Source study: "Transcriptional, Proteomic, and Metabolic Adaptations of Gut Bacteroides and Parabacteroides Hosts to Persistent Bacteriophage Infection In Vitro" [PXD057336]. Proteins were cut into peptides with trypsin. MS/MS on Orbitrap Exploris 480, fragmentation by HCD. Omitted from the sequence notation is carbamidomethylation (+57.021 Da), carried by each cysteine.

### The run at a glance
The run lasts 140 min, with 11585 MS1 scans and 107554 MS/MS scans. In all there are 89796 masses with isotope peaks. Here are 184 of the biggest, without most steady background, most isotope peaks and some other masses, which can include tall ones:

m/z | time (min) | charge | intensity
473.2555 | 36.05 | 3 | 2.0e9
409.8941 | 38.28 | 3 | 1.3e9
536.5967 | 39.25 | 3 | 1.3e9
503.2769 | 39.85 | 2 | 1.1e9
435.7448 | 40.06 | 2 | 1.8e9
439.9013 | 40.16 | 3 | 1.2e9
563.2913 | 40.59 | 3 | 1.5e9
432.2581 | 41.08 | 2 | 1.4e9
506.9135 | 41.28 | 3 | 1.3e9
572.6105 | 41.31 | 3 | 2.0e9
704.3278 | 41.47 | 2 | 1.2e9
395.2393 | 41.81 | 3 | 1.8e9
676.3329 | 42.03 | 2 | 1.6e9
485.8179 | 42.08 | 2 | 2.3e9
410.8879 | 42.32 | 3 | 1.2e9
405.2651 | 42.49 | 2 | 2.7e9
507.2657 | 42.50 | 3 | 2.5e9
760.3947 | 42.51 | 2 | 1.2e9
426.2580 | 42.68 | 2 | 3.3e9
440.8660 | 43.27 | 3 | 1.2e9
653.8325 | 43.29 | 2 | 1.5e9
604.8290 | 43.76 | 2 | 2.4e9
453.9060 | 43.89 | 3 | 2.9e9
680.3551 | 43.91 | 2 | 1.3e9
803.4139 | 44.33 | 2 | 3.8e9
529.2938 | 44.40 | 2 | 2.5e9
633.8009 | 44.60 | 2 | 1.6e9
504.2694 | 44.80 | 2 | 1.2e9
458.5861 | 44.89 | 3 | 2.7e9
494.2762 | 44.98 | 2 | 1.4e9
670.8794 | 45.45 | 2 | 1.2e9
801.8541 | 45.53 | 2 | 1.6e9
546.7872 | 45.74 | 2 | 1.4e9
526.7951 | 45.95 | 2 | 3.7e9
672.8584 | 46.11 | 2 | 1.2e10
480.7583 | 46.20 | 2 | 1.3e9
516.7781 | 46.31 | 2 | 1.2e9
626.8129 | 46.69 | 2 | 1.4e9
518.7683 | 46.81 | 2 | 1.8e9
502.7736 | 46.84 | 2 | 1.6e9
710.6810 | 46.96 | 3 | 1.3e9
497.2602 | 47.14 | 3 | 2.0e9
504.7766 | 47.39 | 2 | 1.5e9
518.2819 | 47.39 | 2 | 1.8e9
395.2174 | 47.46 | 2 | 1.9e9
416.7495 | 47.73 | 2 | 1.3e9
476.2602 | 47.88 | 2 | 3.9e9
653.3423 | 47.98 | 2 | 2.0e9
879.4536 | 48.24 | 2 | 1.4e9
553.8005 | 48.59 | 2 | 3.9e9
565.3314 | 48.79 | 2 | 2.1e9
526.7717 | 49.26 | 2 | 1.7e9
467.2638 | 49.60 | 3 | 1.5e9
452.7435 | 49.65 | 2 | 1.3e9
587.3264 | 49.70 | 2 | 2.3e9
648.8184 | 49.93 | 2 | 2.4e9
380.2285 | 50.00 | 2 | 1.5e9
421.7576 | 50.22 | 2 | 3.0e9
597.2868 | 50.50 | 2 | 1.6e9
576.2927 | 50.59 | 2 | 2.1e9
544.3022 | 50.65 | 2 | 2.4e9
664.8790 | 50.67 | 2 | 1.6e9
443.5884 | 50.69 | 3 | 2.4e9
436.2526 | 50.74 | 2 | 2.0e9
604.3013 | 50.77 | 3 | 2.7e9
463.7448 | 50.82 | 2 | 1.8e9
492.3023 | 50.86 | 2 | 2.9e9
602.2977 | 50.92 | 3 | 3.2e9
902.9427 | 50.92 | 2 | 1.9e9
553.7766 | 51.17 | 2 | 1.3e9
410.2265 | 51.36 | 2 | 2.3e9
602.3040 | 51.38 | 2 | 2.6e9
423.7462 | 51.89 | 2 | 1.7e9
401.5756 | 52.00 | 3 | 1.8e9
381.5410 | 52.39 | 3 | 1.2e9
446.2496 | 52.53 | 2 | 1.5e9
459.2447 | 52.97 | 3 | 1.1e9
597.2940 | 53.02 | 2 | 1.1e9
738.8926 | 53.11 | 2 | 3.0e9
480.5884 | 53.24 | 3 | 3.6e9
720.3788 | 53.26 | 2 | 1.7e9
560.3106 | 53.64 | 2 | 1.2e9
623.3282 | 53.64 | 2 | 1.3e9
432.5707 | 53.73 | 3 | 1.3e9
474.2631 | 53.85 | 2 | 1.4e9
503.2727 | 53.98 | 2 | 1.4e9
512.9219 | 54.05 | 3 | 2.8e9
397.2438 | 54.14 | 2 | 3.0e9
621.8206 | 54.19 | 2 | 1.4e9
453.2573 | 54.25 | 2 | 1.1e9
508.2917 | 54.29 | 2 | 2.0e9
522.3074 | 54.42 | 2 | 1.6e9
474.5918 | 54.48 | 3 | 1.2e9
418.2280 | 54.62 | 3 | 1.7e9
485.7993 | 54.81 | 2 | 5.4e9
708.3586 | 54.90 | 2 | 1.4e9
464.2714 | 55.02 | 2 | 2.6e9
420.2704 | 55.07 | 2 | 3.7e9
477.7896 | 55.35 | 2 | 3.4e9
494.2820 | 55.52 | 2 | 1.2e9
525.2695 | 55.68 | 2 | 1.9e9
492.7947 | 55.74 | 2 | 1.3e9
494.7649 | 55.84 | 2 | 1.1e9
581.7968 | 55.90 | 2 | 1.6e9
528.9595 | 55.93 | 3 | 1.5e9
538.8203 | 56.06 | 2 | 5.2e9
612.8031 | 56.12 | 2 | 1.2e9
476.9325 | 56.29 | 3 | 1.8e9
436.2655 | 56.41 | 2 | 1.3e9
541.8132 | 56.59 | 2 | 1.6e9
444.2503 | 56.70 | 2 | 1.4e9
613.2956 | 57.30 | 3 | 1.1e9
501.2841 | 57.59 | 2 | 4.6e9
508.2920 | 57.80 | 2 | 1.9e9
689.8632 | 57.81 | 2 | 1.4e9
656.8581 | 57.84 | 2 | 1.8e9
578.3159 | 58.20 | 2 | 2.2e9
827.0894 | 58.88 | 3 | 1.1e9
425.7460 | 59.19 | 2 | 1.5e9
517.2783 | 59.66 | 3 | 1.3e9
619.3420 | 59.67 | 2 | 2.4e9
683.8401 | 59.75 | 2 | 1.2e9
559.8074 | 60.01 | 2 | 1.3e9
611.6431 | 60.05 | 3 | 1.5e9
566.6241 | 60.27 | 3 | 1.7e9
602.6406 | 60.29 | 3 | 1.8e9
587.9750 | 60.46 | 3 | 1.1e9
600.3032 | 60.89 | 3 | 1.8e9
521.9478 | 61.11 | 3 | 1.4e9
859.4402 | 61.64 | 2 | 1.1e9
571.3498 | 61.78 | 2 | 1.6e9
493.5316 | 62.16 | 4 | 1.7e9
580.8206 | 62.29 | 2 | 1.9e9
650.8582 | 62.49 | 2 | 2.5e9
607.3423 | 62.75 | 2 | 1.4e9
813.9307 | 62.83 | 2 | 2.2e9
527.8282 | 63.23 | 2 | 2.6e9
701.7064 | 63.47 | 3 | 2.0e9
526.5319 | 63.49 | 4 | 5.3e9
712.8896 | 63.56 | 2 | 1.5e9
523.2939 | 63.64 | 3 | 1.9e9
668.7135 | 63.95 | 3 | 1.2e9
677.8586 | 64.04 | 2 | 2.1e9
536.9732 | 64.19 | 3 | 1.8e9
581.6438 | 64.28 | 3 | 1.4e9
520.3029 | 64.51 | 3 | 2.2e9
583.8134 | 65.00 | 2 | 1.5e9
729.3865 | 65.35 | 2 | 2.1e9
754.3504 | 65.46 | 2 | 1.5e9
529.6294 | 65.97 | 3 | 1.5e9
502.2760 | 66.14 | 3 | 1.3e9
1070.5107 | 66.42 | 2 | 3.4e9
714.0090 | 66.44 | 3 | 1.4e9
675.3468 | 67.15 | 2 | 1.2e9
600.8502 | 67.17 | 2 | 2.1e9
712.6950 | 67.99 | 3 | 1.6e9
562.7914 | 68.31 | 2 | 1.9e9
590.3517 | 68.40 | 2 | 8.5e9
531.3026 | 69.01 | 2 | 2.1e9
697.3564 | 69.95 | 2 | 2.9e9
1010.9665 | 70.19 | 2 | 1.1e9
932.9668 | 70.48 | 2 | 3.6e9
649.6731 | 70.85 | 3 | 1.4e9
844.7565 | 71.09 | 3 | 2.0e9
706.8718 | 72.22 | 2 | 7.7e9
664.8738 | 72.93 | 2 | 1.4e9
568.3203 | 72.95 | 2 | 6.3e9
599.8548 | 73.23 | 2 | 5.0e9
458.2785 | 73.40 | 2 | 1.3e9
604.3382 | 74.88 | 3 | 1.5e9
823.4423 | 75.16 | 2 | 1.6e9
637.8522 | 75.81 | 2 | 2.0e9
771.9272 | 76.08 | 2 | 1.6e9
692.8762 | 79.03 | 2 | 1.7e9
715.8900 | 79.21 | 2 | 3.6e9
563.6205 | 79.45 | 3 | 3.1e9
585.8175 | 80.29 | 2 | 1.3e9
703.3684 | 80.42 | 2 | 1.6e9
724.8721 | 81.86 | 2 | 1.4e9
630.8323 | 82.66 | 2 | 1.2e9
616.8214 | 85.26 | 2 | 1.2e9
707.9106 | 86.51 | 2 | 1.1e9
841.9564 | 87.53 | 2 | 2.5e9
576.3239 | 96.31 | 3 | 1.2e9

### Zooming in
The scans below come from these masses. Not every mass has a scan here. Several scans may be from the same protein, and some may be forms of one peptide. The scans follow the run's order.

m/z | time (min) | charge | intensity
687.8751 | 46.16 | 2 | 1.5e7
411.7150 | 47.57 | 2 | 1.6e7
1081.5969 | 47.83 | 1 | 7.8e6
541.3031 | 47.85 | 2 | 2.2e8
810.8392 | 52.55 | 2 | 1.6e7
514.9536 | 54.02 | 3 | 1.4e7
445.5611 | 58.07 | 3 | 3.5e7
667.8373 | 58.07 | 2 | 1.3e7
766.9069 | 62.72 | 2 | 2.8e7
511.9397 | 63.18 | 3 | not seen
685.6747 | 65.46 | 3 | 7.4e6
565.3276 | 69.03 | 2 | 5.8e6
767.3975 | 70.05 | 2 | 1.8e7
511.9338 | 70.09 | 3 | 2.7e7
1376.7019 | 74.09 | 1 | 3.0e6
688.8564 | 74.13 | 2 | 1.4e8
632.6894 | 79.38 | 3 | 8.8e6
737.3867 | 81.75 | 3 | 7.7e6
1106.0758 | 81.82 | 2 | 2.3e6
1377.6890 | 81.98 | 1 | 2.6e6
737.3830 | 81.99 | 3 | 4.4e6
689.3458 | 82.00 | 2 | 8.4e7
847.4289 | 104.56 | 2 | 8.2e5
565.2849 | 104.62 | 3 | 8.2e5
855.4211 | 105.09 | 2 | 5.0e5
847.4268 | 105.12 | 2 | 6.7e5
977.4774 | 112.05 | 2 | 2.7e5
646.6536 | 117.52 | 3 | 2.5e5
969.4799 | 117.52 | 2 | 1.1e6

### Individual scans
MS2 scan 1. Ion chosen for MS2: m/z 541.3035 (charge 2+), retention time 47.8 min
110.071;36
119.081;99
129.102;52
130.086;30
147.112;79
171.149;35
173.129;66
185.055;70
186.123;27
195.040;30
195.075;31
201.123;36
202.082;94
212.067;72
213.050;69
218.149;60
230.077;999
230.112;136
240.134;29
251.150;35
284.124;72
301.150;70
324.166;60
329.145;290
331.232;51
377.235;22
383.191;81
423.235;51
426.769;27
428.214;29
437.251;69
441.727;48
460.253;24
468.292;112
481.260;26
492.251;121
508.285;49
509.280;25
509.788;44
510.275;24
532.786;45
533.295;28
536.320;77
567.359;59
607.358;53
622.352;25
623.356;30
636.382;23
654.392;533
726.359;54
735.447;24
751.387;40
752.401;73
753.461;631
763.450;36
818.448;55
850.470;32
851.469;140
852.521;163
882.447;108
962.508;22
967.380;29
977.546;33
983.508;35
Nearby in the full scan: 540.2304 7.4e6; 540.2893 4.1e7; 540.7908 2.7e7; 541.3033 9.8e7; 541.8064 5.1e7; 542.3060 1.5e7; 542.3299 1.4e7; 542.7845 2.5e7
Peaks accounted for: 147.11 [y1+], 218.15 [y2+], 331.23 [y3+], 468.29 [y4+], 567.36 [y5+], 654.39 [y6+], 753.46 [y7+], 377.24 [y7++], 852.52 [y8+], 426.77 [y8++], 230.08 [b2+], 329.15 [b3+], 428.21 [b4+], 129.10 [y1-H2O+], 130.09 [y1-NH3+], 201.12 [y2-NH3+], 636.38 [y6-H2O+], 735.45 [y7-H2O+], 212.07 [b2-H2O+], 213.05 [b2-NH3+], 202.08 [a2+], 301.15 [a3+], 532.79 [precursor-NH3++], 251.15 [internal HL], 324.17 [internal SVH], 423.24 [internal VSVH], 437.25 [internal SVHL], 110.07 [imm. H]
Call: DNVVSVHLAK (0.99)

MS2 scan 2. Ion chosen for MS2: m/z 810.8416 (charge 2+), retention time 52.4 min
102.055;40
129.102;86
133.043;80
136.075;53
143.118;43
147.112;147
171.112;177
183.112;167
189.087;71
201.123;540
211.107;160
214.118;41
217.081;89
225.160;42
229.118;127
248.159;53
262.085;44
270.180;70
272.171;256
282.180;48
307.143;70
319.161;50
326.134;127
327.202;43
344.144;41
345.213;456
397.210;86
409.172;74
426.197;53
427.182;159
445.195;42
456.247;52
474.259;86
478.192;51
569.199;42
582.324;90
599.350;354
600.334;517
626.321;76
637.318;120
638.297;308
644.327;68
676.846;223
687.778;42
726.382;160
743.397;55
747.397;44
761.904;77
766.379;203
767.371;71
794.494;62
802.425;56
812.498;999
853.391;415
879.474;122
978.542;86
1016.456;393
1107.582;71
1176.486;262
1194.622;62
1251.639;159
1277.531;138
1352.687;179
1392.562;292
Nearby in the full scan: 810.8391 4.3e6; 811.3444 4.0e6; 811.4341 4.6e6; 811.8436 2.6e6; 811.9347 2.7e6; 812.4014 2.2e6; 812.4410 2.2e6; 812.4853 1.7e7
Peaks accounted for: 147.11 [y1+], 248.16 [y2+], 345.21 [y3+], 474.26 [y4+], 637.32 [y5+], 853.39 [y7+], 1016.46 [y8+], 1176.49 [y9+], 1277.53 [y10+], 1392.56 [y11+], 229.12 [b2+], 344.14 [b3+], 445.20 [b4+], 129.10 [y1-H2O+], 327.20 [y3-H2O+], 456.25 [y4-H2O+], 687.78 [y11-H2O++], 211.11 [b2-H2O+], 326.13 [b3-H2O+], 427.18 [b4-H2O+], 102.06 [a1+], 201.12 [a2+], 133.04 [imm. C(cam)], 136.08 [imm. Y]
Call: EVDTCYSEYEPTK (0.99)
Probably mixed in: VAVTGSEVLKPAYCK [z=2] - 171.11 [b2+], 270.18 [b3+], 307.14 [y2+], 638.30 [y5+], 644.33 [b7+], 743.40 [b8+], 879.47 [y7+], 978.54 [y8+], 1107.58 [y9+], 1194.62 [y10+], 1251.64 [y11+], 1352.69 [y12+]

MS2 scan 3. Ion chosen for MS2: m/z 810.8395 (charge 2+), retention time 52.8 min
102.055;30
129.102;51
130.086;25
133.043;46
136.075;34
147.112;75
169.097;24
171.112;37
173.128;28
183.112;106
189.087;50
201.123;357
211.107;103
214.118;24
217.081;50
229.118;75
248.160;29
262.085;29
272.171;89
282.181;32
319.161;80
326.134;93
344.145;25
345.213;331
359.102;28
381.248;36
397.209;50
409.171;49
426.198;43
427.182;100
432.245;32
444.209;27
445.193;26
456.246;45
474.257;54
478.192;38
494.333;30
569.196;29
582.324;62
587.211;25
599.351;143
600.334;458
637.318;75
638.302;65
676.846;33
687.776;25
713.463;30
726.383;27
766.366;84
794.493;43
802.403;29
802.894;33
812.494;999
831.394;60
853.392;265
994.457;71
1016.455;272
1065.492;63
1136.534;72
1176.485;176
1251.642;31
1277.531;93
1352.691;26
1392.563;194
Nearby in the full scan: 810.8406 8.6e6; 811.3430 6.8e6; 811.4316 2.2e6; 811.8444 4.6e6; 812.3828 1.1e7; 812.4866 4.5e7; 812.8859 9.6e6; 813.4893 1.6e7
Same precursor as scan 2 and at about the same time. The peaks in common include that scan's y3+, y4+, y5+, y7+, y8+, y9+, y10+ and y11+.
Peaks accounted for: 147.11 [y1+], 248.16 [y2+], 345.21 [y3+], 474.26 [y4+], 637.32 [y5+], 766.37 [y6+], 853.39 [y7+], 1016.46 [y8+], 1176.49 [y9+], 1277.53 [y10+], 1392.56 [y11+], 229.12 [b2+], 344.15 [b3+], 445.19 [b4+], 129.10 [y1-H2O+], 130.09 [y1-NH3+], 456.25 [y4-H2O+], 687.78 [y11-H2O++], 211.11 [b2-H2O+], 326.13 [b3-H2O+], 427.18 [b4-H2O+], 587.21 [b5-H2O+], 102.06 [a1+], 201.12 [a2+], 189.09 [internal DT-CO], 217.08 [internal DT], 262.09 [internal TC], 133.04 [imm. C(cam)], 136.08 [imm. Y]
Call: EVDTCYSEYEPTK (0.99)

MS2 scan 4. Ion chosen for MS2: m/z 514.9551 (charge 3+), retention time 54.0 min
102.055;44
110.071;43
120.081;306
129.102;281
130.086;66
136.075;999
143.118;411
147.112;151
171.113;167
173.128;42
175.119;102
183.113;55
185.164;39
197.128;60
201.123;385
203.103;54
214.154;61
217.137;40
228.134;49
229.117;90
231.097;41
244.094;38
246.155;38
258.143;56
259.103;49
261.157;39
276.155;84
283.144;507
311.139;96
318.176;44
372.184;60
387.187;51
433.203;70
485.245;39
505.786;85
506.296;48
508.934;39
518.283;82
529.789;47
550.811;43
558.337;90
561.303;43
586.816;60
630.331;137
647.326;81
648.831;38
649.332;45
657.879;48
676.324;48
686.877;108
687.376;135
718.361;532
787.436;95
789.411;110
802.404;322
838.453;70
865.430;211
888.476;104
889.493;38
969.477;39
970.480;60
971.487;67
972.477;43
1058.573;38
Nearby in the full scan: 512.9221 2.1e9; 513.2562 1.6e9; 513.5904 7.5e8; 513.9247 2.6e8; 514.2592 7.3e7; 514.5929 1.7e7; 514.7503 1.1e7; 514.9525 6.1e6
Peaks accounted for: 147.11 [y1+], 261.16 [y2+], 318.18 [y3+], 433.20 [y4+], 561.30 [y5+], 676.32 [y6+], 789.41 [y7+], 888.48 [y8+], 1058.57 [y10+], 529.79 [y10++], 586.82 [y11++], 630.33 [y12++], 686.88 [y13++], 171.11 [b2+], 129.10 [y1-H2O+], 130.09 [y1-NH3+], 143.12 [a2+], 259.10 [internal SNG], 687.38 [y13++ M+1]
Call: AVISNGLVLDKN(+0.98)GNK (0.98)

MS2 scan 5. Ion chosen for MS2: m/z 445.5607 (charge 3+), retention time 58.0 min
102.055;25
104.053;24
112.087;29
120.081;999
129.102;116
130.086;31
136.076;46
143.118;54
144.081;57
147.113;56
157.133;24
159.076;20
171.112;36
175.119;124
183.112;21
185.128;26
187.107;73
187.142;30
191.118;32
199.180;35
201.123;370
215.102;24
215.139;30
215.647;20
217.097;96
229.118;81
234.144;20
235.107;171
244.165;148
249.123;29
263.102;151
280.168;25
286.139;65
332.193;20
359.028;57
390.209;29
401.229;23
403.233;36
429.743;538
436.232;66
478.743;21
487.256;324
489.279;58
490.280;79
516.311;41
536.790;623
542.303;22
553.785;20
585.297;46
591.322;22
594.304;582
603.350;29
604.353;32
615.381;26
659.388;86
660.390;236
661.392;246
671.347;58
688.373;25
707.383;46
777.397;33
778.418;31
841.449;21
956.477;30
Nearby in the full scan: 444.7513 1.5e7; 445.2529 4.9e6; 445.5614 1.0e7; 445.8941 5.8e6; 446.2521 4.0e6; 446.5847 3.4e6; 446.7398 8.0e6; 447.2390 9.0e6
Peaks accounted for: 175.12 [y1+], 215.65 [y3++], 280.17 [y4++], 688.37 [y5+], 401.23 [y6++], 429.74 [y7++], 487.26 [y8++], 536.79 [y9++], 594.30 [y10++], 263.10 [b2+], 542.30 [y4-NH3+], 671.35 [y5-NH3+], 841.45 [y7-NH3+], 956.48 [y8-NH3+], 478.74 [y8-NH3++], 585.30 [y10-H2O++], 235.11 [a2+], 143.12 [internal GI-CO], 171.11 [internal GI], 187.11 [internal DV-CO], 201.12 [internal EV-CO], 215.10 [internal DV], 229.12 [internal EV], 286.14 [internal DGI], 102.06 [imm. E], 112.09 [imm. R-NH3], 120.08 [imm. F]
Call: FDVDGIEEVRR (0.99)

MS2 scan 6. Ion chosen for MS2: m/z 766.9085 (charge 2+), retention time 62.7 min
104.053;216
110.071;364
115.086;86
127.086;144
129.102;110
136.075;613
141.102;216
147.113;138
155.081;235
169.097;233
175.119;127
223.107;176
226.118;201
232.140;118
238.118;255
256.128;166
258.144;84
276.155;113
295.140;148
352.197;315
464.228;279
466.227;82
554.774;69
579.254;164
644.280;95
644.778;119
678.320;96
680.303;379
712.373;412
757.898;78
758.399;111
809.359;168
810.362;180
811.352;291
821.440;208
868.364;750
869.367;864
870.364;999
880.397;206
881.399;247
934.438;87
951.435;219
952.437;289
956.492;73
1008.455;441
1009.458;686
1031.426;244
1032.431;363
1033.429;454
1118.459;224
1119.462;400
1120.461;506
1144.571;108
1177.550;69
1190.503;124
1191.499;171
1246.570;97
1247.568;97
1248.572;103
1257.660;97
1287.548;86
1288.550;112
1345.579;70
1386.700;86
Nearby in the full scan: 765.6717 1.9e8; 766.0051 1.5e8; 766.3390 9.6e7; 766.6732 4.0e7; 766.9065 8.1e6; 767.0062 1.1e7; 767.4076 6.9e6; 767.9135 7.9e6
Peaks accounted for: 147.11 [y1+], 276.16 [y2+], 821.44 [y7+], 712.37 [b7+], 956.49 [b9+], 1144.57 [b11+], 1257.66 [b12+], 1386.70 [b13+], 129.10 [y1-H2O+], 258.14 [y2-H2O+], 757.90 [precursor-H2O++], 758.40 [precursor-NH3++]
Call: RLGNGVDPFSTIEK (0.90)
Probably mixed in: TLHPDNMAAGPASYGMTDTMGR [z=3] - 175.12 [y1+], 232.14 [y2+], 352.20 [b3+], 464.23 [y4+], 579.25 [y5+], 678.32 [b6+], 680.30 [y6+], 809.36 [b7+], 868.36 [y8+], 880.40 [b8+], 951.44 [b9+], 1008.46 [b10+], 1031.43 [y9+], 1118.46 [y10+]

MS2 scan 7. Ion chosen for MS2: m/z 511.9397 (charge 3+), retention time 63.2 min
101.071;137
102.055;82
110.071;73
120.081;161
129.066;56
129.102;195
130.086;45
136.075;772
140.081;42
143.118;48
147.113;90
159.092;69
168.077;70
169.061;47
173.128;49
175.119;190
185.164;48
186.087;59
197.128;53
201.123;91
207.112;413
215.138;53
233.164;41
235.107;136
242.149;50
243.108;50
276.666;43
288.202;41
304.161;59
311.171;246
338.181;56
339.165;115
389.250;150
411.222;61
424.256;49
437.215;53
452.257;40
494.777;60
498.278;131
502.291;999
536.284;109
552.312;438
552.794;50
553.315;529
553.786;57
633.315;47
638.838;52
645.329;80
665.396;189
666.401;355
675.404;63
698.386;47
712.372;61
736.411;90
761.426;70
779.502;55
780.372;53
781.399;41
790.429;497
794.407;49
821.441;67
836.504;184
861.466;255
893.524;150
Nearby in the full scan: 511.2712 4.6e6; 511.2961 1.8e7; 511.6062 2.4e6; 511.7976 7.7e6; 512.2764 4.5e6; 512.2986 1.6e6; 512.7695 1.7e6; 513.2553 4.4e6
Peaks accounted for: 147.11 [y1+], 821.44 [y7+], 411.22 [y7++], 498.28 [b5+], 712.37 [b7+], 129.10 [y1-H2O+], 130.09 [y1-NH3+], 102.06 [imm. E], 120.08 [imm. F]
Call: RLGNGVDPFSTIEK via the M+1 peak (0.40)

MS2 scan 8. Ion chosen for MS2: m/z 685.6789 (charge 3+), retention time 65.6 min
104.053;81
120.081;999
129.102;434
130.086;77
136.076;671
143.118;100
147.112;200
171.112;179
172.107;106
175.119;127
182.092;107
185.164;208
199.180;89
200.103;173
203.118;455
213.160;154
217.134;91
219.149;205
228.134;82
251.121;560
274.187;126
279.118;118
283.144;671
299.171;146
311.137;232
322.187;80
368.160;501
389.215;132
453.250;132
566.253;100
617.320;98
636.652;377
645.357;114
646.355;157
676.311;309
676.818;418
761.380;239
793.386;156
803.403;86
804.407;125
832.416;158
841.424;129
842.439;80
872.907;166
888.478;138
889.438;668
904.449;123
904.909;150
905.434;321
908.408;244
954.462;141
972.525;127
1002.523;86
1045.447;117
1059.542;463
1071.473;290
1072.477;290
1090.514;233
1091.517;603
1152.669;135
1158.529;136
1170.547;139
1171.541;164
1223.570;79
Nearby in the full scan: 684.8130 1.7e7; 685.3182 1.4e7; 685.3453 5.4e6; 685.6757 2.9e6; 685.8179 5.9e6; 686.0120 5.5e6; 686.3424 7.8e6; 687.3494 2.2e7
Peaks accounted for: 175.12 [y1+], 274.19 [y2+], 645.36 [y5+], 888.48 [y7+], 841.42 [y13++], 636.65 [y15+++], 832.42 [y13-H2O++], 217.13 [a2+], 104.05 [imm. M], 120.08 [imm. F], 136.08 [imm. Y]
Call: FPEYKEEMIDKELEVR (0.90)
Probably mixed in: FYGLGADGTVGANK [z=2] - 147.11 [y1+], 311.14 [b2+], 368.16 [b3+], 389.22 [y4+], 646.36 [y7+], 761.38 [y8+], 889.44 [y10+], 1002.52 [y11+], 1059.54 [y12+], 1223.57 [b13+]

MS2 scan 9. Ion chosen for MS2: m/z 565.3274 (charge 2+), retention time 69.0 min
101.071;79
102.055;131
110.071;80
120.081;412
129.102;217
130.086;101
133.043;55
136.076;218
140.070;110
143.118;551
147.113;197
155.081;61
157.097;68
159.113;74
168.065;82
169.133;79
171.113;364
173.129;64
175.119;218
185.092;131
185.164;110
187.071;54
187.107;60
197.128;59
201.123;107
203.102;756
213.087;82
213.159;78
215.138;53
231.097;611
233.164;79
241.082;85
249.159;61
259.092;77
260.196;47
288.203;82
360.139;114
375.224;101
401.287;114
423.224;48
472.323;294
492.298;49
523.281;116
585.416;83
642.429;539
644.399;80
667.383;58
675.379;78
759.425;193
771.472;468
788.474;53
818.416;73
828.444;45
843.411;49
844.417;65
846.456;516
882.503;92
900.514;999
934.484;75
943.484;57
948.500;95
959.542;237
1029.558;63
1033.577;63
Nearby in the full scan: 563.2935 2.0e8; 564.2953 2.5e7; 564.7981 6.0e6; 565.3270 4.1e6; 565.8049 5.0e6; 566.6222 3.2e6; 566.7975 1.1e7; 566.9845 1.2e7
Peaks accounted for: 147.11 [y1+], 375.22 [y3+], 644.40 [y6+], 759.43 [y7+], 846.46 [y8+], 959.54 [y9+], 171.11 [b2+], 129.10 [y1-H2O+], 130.09 [y1-NH3+], 828.44 [y8-H2O+], 143.12 [a2+]
Call: AVISN(+0.98)GLVLDK (0.98)

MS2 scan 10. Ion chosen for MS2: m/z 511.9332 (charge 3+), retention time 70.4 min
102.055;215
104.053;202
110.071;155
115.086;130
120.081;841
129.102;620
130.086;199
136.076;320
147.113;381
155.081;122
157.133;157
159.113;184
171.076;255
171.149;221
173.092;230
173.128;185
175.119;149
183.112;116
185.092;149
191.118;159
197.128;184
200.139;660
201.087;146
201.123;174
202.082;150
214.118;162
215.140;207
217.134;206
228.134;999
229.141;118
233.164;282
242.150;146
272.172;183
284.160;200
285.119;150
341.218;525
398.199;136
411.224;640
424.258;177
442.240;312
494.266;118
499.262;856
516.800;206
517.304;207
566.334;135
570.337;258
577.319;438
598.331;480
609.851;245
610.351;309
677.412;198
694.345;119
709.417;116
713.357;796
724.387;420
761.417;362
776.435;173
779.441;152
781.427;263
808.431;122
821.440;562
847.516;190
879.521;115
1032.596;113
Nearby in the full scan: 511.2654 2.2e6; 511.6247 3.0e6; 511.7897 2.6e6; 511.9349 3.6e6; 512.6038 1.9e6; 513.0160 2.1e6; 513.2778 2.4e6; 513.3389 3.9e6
Against scan 6, this peptide measures about 0.98 Da heavier. Recurring here: that scan's y1+ and y7+. Shifted by that mass: that scan's b7+ to 713.36.
Peaks accounted for: 147.11 [y1+], 577.32 [y5+], 724.39 [y6+], 821.44 [y7+], 411.22 [y7++], 442.24 [b4+], 499.26 [b5+], 598.33 [b6+], 713.36 [b7+], 694.35 [b13++], 129.10 [y1-H2O+], 130.09 [y1-NH3+], 570.34 [a6+], 102.06 [imm. E], 120.08 [imm. F]
Call: RLGN(+0.98)GVDPFSTIEK (0.90)

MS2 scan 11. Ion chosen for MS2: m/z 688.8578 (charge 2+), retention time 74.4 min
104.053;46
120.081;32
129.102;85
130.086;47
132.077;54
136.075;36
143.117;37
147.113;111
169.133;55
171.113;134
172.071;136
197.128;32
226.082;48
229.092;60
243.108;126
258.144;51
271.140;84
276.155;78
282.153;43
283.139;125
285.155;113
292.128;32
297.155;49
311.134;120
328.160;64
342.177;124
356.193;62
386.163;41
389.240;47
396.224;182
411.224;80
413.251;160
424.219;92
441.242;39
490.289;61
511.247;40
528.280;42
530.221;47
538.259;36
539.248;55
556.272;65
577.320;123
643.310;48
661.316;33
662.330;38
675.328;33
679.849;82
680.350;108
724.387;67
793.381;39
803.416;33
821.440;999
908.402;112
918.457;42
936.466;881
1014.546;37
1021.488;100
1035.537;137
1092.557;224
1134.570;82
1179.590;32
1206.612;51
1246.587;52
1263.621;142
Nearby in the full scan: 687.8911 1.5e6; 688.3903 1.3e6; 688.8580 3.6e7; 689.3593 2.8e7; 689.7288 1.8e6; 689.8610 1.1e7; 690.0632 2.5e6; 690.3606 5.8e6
Compared with scan 6, this peptide measures about 156.10 Da lighter. Recurring here: scan 6's y1+, y2+ and y7+. Shifted by that mass: that scan's b7+ to 556.27 (b6+ here).
Peaks accounted for: 147.11 [y1+], 276.16 [y2+], 389.24 [y3+], 490.29 [y4+], 577.32 [y5+], 724.39 [y6+], 821.44 [y7+], 411.22 [y7++], 936.47 [y8+], 1035.54 [y9+], 1092.56 [y10+], 1263.62 [y12+], 171.11 [b2+], 285.16 [b3+], 342.18 [b4+], 441.24 [b5+], 556.27 [b6+], 129.10 [y1-H2O+], 130.09 [y1-NH3+], 258.14 [y2-H2O+], 918.46 [y8-H2O+], 1246.59 [y12-NH3+], 424.22 [b5-NH3+], 538.26 [b6-H2O+], 539.25 [b6-NH3+], 143.12 [a2+], 413.25 [a5+], 528.28 [a6+], 679.85 [precursor-H2O++], 172.07 [internal GN], 229.09 [internal GNG], 271.14 [internal NGV], 328.16 [internal GNGV], 120.08 [imm. F], 680.35 [precursor-H2O++ M+1]
Call: LGNGVDPFSTIEK (0.99)

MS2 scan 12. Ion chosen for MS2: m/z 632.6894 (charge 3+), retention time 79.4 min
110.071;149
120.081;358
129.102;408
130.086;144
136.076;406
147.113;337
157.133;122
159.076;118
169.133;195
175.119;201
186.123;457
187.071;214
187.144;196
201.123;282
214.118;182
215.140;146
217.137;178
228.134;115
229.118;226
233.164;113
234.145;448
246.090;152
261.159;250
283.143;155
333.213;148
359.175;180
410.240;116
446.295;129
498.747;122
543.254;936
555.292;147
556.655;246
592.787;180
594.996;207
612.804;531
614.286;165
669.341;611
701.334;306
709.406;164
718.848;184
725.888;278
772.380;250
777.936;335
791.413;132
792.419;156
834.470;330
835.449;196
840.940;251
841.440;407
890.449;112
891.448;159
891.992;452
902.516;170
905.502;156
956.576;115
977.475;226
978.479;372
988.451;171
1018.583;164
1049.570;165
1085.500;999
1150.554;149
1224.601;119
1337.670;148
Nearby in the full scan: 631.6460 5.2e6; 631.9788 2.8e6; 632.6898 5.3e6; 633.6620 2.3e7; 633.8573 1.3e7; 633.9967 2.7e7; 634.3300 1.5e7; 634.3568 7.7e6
Peaks accounted for: 147.11 [y1+], 234.15 [y2+], 333.21 [y3+], 446.30 [y4+], 902.52 [y8+], 709.41 [y12++], 777.94 [y13++], 834.47 [y14++], 556.66 [y14+++], 891.99 [y15++], 595.00 [y15+++], 229.12 [b2+], 555.29 [b9++], 1224.60 [b10+], 612.80 [b10++], 669.34 [b11++], 725.89 [b12++], 129.10 [y1-H2O+], 130.09 [y1-NH3+], 215.14 [y4-NH3++], 201.12 [a2+], 110.07 [imm. H], 136.08 [imm. Y]
Call: IDLHRPYVDDIILVSK (0.99)

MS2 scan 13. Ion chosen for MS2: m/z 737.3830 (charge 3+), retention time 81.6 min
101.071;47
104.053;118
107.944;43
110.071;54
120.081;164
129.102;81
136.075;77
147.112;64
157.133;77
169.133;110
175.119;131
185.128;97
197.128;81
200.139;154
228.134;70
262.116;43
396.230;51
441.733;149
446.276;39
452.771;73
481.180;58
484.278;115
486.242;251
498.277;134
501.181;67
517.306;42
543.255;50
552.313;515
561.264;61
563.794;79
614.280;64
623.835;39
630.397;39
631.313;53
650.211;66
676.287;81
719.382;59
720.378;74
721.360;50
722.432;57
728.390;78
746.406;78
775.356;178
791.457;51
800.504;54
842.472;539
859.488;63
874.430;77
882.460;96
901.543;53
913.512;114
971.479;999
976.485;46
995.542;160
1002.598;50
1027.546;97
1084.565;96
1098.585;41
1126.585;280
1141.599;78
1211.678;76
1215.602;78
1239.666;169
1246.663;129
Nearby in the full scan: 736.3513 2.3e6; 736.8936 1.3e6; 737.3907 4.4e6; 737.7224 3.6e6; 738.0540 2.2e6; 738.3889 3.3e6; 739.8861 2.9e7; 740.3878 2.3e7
Peaks accounted for: 175.12 [y1+], 561.26 [y4+], 676.29 [y5+], 775.36 [y6+], 874.43 [y7+], 971.48 [y8+], 486.24 [y8++], 1084.57 [y9+], 1215.60 [y10+], 722.43 [b6+], 882.46 [b7+], 441.73 [b7++], 995.54 [b8+], 498.28 [b8++], 1126.59 [b9+], 563.79 [b9++], 1239.67 [b10+], 543.26 [y4-H2O+], 120.08 [b2-NH3++], 1098.59 [a9+], 1211.68 [a10+], 169.13 [internal PV-CO], 197.13 [internal PV], 101.07 [imm. Q], 104.05 [imm. M]
Call: VRQPLQCIMIPVVDEEQR (0.99)

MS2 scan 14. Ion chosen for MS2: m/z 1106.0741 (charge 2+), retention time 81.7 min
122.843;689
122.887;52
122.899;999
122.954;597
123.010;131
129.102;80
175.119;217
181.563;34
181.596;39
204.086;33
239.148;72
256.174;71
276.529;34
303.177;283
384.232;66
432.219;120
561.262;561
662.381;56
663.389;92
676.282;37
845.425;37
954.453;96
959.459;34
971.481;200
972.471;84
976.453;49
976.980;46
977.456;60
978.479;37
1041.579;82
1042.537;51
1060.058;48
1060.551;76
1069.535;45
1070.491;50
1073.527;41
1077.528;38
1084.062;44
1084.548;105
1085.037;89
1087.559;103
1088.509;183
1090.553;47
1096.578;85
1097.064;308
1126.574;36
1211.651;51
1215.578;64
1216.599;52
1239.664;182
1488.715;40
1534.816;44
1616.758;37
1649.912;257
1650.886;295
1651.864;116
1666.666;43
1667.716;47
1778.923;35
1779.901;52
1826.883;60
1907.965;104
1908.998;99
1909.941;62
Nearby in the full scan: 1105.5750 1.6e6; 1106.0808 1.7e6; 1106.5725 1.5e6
Peaks accounted for: 175.12 [y1+], 303.18 [y2+], 432.22 [y3+], 561.26 [y4+], 676.28 [y5+], 971.48 [y8+], 1084.55 [y9+], 1488.72 [y12+], 1616.76 [y13+], 1826.88 [y15+], 256.17 [b2+], 384.23 [b3+], 1126.57 [b9+], 1239.66 [b10+], 1649.91 [b14+], 1778.92 [b15+], 1907.97 [b16+], 954.45 [y8-NH3+], 239.15 [b2-NH3+], 1096.58 [precursor-H2O++], 1097.06 [precursor-NH3++]
Call: VRQPLQCIMIPVVDEEQR via the M+1 peak (0.99)

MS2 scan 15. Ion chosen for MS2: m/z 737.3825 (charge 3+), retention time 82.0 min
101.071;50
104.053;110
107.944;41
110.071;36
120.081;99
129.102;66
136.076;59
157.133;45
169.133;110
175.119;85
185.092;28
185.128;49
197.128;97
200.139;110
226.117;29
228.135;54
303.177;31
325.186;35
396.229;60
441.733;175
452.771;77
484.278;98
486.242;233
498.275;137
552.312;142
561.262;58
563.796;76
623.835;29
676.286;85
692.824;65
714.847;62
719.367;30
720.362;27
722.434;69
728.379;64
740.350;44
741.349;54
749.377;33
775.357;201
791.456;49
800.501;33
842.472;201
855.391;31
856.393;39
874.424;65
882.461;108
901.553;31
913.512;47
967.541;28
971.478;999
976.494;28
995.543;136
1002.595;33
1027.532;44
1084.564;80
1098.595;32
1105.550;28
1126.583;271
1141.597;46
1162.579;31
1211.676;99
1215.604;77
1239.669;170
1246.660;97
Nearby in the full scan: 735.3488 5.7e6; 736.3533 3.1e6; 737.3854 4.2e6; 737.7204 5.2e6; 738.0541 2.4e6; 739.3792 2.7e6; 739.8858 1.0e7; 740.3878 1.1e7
Same precursor as scan 13 and at about the same time. The peaks in common include scan 13's y4+, y5+, y6+, y7+, y8+, y8++, y9+ and y10+.
Peaks accounted for: 175.12 [y1+], 303.18 [y2+], 561.26 [y4+], 676.29 [y5+], 775.36 [y6+], 874.42 [y7+], 971.48 [y8+], 486.24 [y8++], 1084.56 [y9+], 1215.60 [y10+], 722.43 [b6+], 882.46 [b7+], 441.73 [b7++], 995.54 [b8+], 498.28 [b8++], 1126.58 [b9+], 563.80 [b9++], 1239.67 [b10+], 120.08 [b2-NH3++], 1098.60 [a9+], 1211.68 [a10+], 169.13 [internal PV-CO], 197.13 [internal PV], 226.12 [internal QP], 101.07 [imm. Q], 104.05 [imm. M]
Call: VRQPLQCIMIPVVDEEQR (0.99)

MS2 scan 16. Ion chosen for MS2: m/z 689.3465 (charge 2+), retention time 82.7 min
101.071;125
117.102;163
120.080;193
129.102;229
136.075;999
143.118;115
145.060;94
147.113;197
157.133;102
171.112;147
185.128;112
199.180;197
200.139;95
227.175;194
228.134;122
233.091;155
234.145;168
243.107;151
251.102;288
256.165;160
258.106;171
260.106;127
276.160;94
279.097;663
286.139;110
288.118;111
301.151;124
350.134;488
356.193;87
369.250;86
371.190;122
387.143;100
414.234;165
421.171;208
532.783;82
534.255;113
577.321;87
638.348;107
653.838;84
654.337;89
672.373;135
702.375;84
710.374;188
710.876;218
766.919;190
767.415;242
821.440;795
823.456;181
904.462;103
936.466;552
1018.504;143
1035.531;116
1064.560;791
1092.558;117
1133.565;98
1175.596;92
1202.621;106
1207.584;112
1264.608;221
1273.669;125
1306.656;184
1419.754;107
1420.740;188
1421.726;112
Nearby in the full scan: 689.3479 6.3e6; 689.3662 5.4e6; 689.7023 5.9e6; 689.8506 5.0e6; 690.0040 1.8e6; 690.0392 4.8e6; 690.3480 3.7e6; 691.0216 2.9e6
Against scan 11, this peptide measures about 0.98 Da heavier. The peaks in common include scan 11's b2+, y1+, y5+, y7+, y8+, y9+ and y10+. Moved by the same mass: that scan's b3+ to 286.14, y12+ to 1264.61.
Peaks accounted for: 147.11 [y1+], 577.32 [y5+], 821.44 [y7+], 936.47 [y8+], 1035.53 [y9+], 1092.56 [y10+], 1207.58 [y11+], 1264.61 [y12+], 171.11 [b2+], 286.14 [b3+], 129.10 [y1-H2O+], 1018.50 [y9-NH3+], 143.12 [a2+], 120.08 [imm. F]
Call: LGN(+0.98)GVDPFSTIEK (0.99)

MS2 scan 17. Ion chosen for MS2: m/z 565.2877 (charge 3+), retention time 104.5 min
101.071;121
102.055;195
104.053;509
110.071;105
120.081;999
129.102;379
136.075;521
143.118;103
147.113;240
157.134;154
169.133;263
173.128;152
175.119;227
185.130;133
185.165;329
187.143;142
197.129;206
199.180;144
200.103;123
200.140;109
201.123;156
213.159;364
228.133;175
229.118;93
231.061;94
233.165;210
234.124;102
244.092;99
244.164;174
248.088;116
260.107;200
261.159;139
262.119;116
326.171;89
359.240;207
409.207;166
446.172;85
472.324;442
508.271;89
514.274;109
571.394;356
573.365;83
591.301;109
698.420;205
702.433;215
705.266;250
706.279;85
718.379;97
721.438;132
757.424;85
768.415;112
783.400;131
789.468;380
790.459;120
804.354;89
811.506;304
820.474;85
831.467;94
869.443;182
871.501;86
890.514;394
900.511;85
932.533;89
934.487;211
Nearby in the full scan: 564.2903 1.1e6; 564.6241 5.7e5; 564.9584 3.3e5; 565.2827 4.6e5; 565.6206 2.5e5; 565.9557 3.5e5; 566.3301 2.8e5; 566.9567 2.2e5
Peaks accounted for: 175.12 [y1+], 359.24 [y3+], 472.32 [y4+], 571.39 [y5+], 702.43 [y6+], 789.47 [y7+], 890.51 [y8+], 260.11 [b2+], 705.27 [b6+], 446.17 [internal MAQD], 101.07 [imm. Q], 104.05 [imm. M]
Call: MQMAQDVTSMVLALR (0.99)

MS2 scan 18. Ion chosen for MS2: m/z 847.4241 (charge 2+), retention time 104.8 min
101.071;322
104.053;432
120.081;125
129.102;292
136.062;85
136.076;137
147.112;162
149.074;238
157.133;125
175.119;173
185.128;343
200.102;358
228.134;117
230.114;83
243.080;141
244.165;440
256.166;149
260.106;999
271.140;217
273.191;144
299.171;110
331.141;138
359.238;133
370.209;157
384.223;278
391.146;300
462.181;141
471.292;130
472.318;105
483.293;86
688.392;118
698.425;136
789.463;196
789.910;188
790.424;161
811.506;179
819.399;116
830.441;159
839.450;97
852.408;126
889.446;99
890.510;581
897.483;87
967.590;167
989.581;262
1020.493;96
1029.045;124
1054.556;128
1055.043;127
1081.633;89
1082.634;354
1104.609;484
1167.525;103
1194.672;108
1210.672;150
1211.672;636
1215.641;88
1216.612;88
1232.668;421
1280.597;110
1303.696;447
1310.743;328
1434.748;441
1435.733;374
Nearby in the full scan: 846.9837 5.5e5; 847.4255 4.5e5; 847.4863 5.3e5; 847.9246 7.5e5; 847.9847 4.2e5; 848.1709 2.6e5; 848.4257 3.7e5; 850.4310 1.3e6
The same neutral mass as scan 17, in a different charge state and at about the same time. Shared peaks include that scan's b2+, y1+, y3+, y4+, y7+ and y8+.
Peaks accounted for: 175.12 [y1+], 359.24 [y3+], 472.32 [y4+], 789.46 [y7+], 890.51 [y8+], 989.58 [y9+], 1104.61 [y10+], 1232.67 [y11+], 1303.70 [y12+], 1434.75 [y13+], 260.11 [b2+], 391.15 [b3+], 462.18 [b4+], 1215.64 [y11-NH3+], 243.08 [b2-NH3+], 331.14 [internal QMA], 101.07 [imm. Q], 104.05 [imm. M]
Call: MQMAQDVTSMVLALR (0.99)
Probably mixed in: IAAQVENGVLNINLPK [z=2] - 147.11 [y1+], 185.13 [b2+], 244.17 [y2+], 256.17 [b3+], 384.22 [b4+], 471.29 [y4+], 483.29 [b5+], 811.51 [y7+], 967.59 [y9+], 1081.63 [y10+], 1210.67 [y11+]

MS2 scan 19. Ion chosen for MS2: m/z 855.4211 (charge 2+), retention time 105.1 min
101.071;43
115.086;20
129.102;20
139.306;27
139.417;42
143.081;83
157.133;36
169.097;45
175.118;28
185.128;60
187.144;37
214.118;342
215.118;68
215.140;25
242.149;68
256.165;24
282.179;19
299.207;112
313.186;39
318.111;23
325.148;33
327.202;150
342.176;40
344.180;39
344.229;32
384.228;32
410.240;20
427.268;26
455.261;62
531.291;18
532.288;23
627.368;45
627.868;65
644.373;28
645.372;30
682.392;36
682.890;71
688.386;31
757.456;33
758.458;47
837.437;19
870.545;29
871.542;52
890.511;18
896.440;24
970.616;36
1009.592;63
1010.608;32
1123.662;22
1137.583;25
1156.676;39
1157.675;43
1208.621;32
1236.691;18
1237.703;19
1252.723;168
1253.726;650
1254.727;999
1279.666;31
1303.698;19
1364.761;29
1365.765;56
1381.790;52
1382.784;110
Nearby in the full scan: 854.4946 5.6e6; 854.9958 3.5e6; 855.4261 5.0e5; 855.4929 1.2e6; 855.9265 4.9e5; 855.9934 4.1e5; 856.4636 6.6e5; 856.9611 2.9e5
Peaks accounted for: 175.12 [y1+], 890.51 [y8+], 1303.70 [y12+], 101.07 [imm. Q]
Call: MQM(+15.99)AQDVTSMVLALR (0.40) or M(+15.99)QMAQDVTSMVLALR (0.20)
The doubt is over which residue is modified.
Probably mixed in: AAALQPGEVLLLENLR [z=2] - 143.08 [b2+], 214.12 [b3+], 327.20 [b4+], 455.26 [b5+], 531.29 [y4+], 644.37 [y5+], 757.46 [y6+], 870.55 [y7+], 1252.72 [y11+]

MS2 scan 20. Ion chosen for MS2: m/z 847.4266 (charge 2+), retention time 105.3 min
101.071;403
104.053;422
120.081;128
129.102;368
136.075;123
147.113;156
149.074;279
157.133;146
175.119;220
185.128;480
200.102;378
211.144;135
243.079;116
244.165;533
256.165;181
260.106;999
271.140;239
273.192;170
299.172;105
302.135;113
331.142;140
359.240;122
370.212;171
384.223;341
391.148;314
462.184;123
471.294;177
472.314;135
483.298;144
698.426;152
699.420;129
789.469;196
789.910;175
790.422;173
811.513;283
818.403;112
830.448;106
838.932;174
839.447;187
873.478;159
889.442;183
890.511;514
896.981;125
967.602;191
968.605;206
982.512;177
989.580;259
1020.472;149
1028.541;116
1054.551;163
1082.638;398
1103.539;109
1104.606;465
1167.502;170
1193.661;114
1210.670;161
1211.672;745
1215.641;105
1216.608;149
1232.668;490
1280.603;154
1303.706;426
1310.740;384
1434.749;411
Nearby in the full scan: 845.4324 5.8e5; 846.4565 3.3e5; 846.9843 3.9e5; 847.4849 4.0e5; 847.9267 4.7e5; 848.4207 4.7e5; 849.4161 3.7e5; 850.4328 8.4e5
The same neutral mass as scan 17, at another charge. Shared peaks include that scan's b2+, y1+, y3+, y7+ and y8+.
Peaks accounted for: 175.12 [y1+], 359.24 [y3+], 789.47 [y7+], 890.51 [y8+], 989.58 [y9+], 1104.61 [y10+], 1232.67 [y11+], 1303.71 [y12+], 1434.75 [y13+], 260.11 [b2+], 391.15 [b3+], 462.18 [b4+], 873.48 [y8-NH3+], 1215.64 [y11-NH3+], 243.08 [b2-NH3+], 331.14 [internal QMA], 101.07 [imm. Q], 104.05 [imm. M]
Call: MQMAQDVTSMVLALR (0.99)

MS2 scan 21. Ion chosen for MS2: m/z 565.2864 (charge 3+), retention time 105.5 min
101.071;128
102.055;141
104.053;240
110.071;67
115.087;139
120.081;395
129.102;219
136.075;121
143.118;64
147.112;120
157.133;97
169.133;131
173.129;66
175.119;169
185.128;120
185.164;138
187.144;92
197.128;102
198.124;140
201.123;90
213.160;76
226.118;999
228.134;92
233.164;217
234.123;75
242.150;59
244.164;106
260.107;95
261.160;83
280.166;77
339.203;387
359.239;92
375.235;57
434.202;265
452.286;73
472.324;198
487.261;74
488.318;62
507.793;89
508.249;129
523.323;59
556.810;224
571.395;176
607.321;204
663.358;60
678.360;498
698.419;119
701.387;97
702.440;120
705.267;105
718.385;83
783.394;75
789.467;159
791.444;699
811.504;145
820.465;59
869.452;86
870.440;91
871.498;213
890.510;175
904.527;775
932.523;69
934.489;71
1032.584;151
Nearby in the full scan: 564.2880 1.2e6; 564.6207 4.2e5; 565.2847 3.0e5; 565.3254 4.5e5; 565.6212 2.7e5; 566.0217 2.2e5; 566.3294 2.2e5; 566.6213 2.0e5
Same neutral mass as scan 20, in a different charge state and at about the same time. Recurring here: that scan's b2+, y1+, y3+, y7+ and y8+.
Peaks accounted for: 175.12 [y1+], 359.24 [y3+], 472.32 [y4+], 571.40 [y5+], 702.44 [y6+], 789.47 [y7+], 890.51 [y8+], 260.11 [b2+], 705.27 [b6+], 101.07 [imm. Q], 104.05 [imm. M]
Call: MQMAQDVTSMVLALR (0.90)

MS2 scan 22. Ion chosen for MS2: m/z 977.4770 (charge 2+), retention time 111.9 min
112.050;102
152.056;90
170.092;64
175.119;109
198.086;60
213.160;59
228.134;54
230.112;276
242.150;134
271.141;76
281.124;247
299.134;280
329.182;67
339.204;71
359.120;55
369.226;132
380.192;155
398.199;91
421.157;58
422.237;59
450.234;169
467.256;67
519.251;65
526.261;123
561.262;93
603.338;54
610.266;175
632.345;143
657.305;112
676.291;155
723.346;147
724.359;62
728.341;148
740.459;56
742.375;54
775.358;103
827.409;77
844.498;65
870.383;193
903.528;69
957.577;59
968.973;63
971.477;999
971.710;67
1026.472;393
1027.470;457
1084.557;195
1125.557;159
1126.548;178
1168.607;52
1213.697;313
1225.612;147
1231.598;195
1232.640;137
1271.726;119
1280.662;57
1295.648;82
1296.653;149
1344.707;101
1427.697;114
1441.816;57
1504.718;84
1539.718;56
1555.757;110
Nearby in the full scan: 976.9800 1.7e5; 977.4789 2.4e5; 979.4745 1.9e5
Against scan 15, this peptide measures about 256.19 Da lighter. Recurring here: scan 15's y1+, y4+, y5+, y6+, y8+ and y9+. Moved by the same mass: that scan's b9+ to 870.38 (b7+ here).
Peaks accounted for: 175.12 [y1+], 561.26 [y4+], 676.29 [y5+], 775.36 [y6+], 971.48 [y8+], 1084.56 [y9+], 1231.60 [y10+], 1504.72 [y12+], 450.23 [b4+], 610.27 [b5+], 723.35 [b6+], 870.38 [b7+], 422.24 [a4+], 339.20 [internal PLQ], 421.16 [internal CIM(+15.99)]
Call: (-17.03)-QPLQCIM(+15.99)IPVVDEEQR (0.99)

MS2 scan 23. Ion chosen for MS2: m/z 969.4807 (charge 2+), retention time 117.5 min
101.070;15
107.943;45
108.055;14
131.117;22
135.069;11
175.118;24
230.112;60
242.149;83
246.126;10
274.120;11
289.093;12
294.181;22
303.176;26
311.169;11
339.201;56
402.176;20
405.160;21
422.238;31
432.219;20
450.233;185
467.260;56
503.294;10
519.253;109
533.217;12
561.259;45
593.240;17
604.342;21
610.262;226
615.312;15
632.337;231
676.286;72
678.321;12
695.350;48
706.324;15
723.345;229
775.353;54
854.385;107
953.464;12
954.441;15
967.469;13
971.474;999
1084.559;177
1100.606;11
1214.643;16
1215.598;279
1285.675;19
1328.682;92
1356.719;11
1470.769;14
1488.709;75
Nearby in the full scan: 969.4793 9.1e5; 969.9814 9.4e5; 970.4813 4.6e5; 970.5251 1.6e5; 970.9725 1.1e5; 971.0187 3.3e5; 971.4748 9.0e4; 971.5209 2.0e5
Relative to scan 22, this peptide measures about 15.99 Da lighter. Shared peaks include that scan's b5+, b6+, y1+, y4+, y5+, y6+, y8+ and y9+. Shifted by that mass: scan 22's b7+ to 854.39, y10+ to 1215.60, y12+ to 1488.71.
Peaks accounted for: 175.12 [y1+], 303.18 [y2+], 432.22 [y3+], 561.26 [y4+], 676.29 [y5+], 775.35 [y6+], 971.47 [y8+], 1084.56 [y9+], 1215.60 [y10+], 1328.68 [y11+], 1488.71 [y12+], 450.23 [b4+], 610.26 [b5+], 723.35 [b6+], 854.39 [b7+], 967.47 [b8+], 953.46 [y8-H2O+], 954.44 [y8-NH3+], 593.24 [b5-NH3+], 706.32 [b6-NH3+], 294.18 [a3+], 422.24 [a4+], 695.35 [a6+], 242.15 [internal LQ], 246.13 [internal CI-CO], 274.12 [internal CI], 289.09 [internal QC], 339.20 [internal PLQ], 402.18 [internal LQC], 405.16 [internal CIM], 533.22 [internal QCIM], 101.07 [imm. Q]
Call: (-17.03)-QPLQCIMIPVVDEEQR (0.99)

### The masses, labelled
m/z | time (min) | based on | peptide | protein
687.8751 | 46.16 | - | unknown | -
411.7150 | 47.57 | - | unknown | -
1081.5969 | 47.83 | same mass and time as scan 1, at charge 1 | DNVVSVHLAK | ileS
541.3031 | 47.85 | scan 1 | DNVVSVHLAK | ileS
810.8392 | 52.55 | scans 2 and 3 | EVDTCYSEYEPTK | ileS
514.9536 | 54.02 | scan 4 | AVISNGLVLDKN(+0.98)GNK | ileS
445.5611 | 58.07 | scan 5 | FDVDGIEEVRR | ileS
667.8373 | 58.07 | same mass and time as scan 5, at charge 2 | FDVDGIEEVRR | ileS
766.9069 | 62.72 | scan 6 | RLGNGVDPFSTIEK | ileS
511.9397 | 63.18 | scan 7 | RLGNGVDPFSTIEK via the M+1 peak (only a guess) | ileS, if the peptide is right
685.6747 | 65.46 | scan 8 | FPEYKEEMIDKELEVR | ileS
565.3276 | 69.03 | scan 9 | AVISN(+0.98)GLVLDK | ileS
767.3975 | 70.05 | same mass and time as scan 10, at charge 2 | RLGN(+0.98)GVDPFSTIEK | ileS
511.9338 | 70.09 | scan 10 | RLGN(+0.98)GVDPFSTIEK | ileS
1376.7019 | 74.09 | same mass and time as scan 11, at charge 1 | LGNGVDPFSTIEK | ileS
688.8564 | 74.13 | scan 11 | LGNGVDPFSTIEK | ileS
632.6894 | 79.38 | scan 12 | IDLHRPYVDDIILVSK | ileS
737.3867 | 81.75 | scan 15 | VRQPLQCIMIPVVDEEQR | ileS
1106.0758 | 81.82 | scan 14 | VRQPLQCIMIPVVDEEQR via the M+1 peak | ileS
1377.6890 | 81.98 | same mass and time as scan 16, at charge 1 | LGN(+0.98)GVDPFSTIEK | ileS
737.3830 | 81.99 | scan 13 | VRQPLQCIMIPVVDEEQR | ileS
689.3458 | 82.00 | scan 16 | LGN(+0.98)GVDPFSTIEK | ileS
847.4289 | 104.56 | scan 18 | MQMAQDVTSMVLALR | ileS
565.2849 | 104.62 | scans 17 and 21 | MQMAQDVTSMVLALR | ileS
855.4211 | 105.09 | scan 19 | MQM(+15.99)AQDVTSMVLALR (only a guess) | ileS, if the peptide is right
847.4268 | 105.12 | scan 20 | MQMAQDVTSMVLALR | ileS
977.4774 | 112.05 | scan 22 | (-17.03)-QPLQCIM(+15.99)IPVVDEEQR | ileS
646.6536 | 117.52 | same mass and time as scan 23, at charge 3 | (-17.03)-QPLQCIMIPVVDEEQR | ileS
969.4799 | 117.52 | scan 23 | (-17.03)-QPLQCIMIPVVDEEQR | ileS

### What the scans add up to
- Scans 1, 2, 3, 4, 5, 6, 8, 9, 10, 11, 12, 13, 14, 15, 16, 17, 18, 20, 21, 22 and 23: 12 peptides of Isoleucine--tRNA ligase (ileS, A0A6N2TT18, Bacteroides intestinalis). These scans cover residues 584-599, 675-689, 693-706, 728-738, 789-801, 875-915 and 922-939 of its 1141 residues. Scans 7 and 19 may belong here too.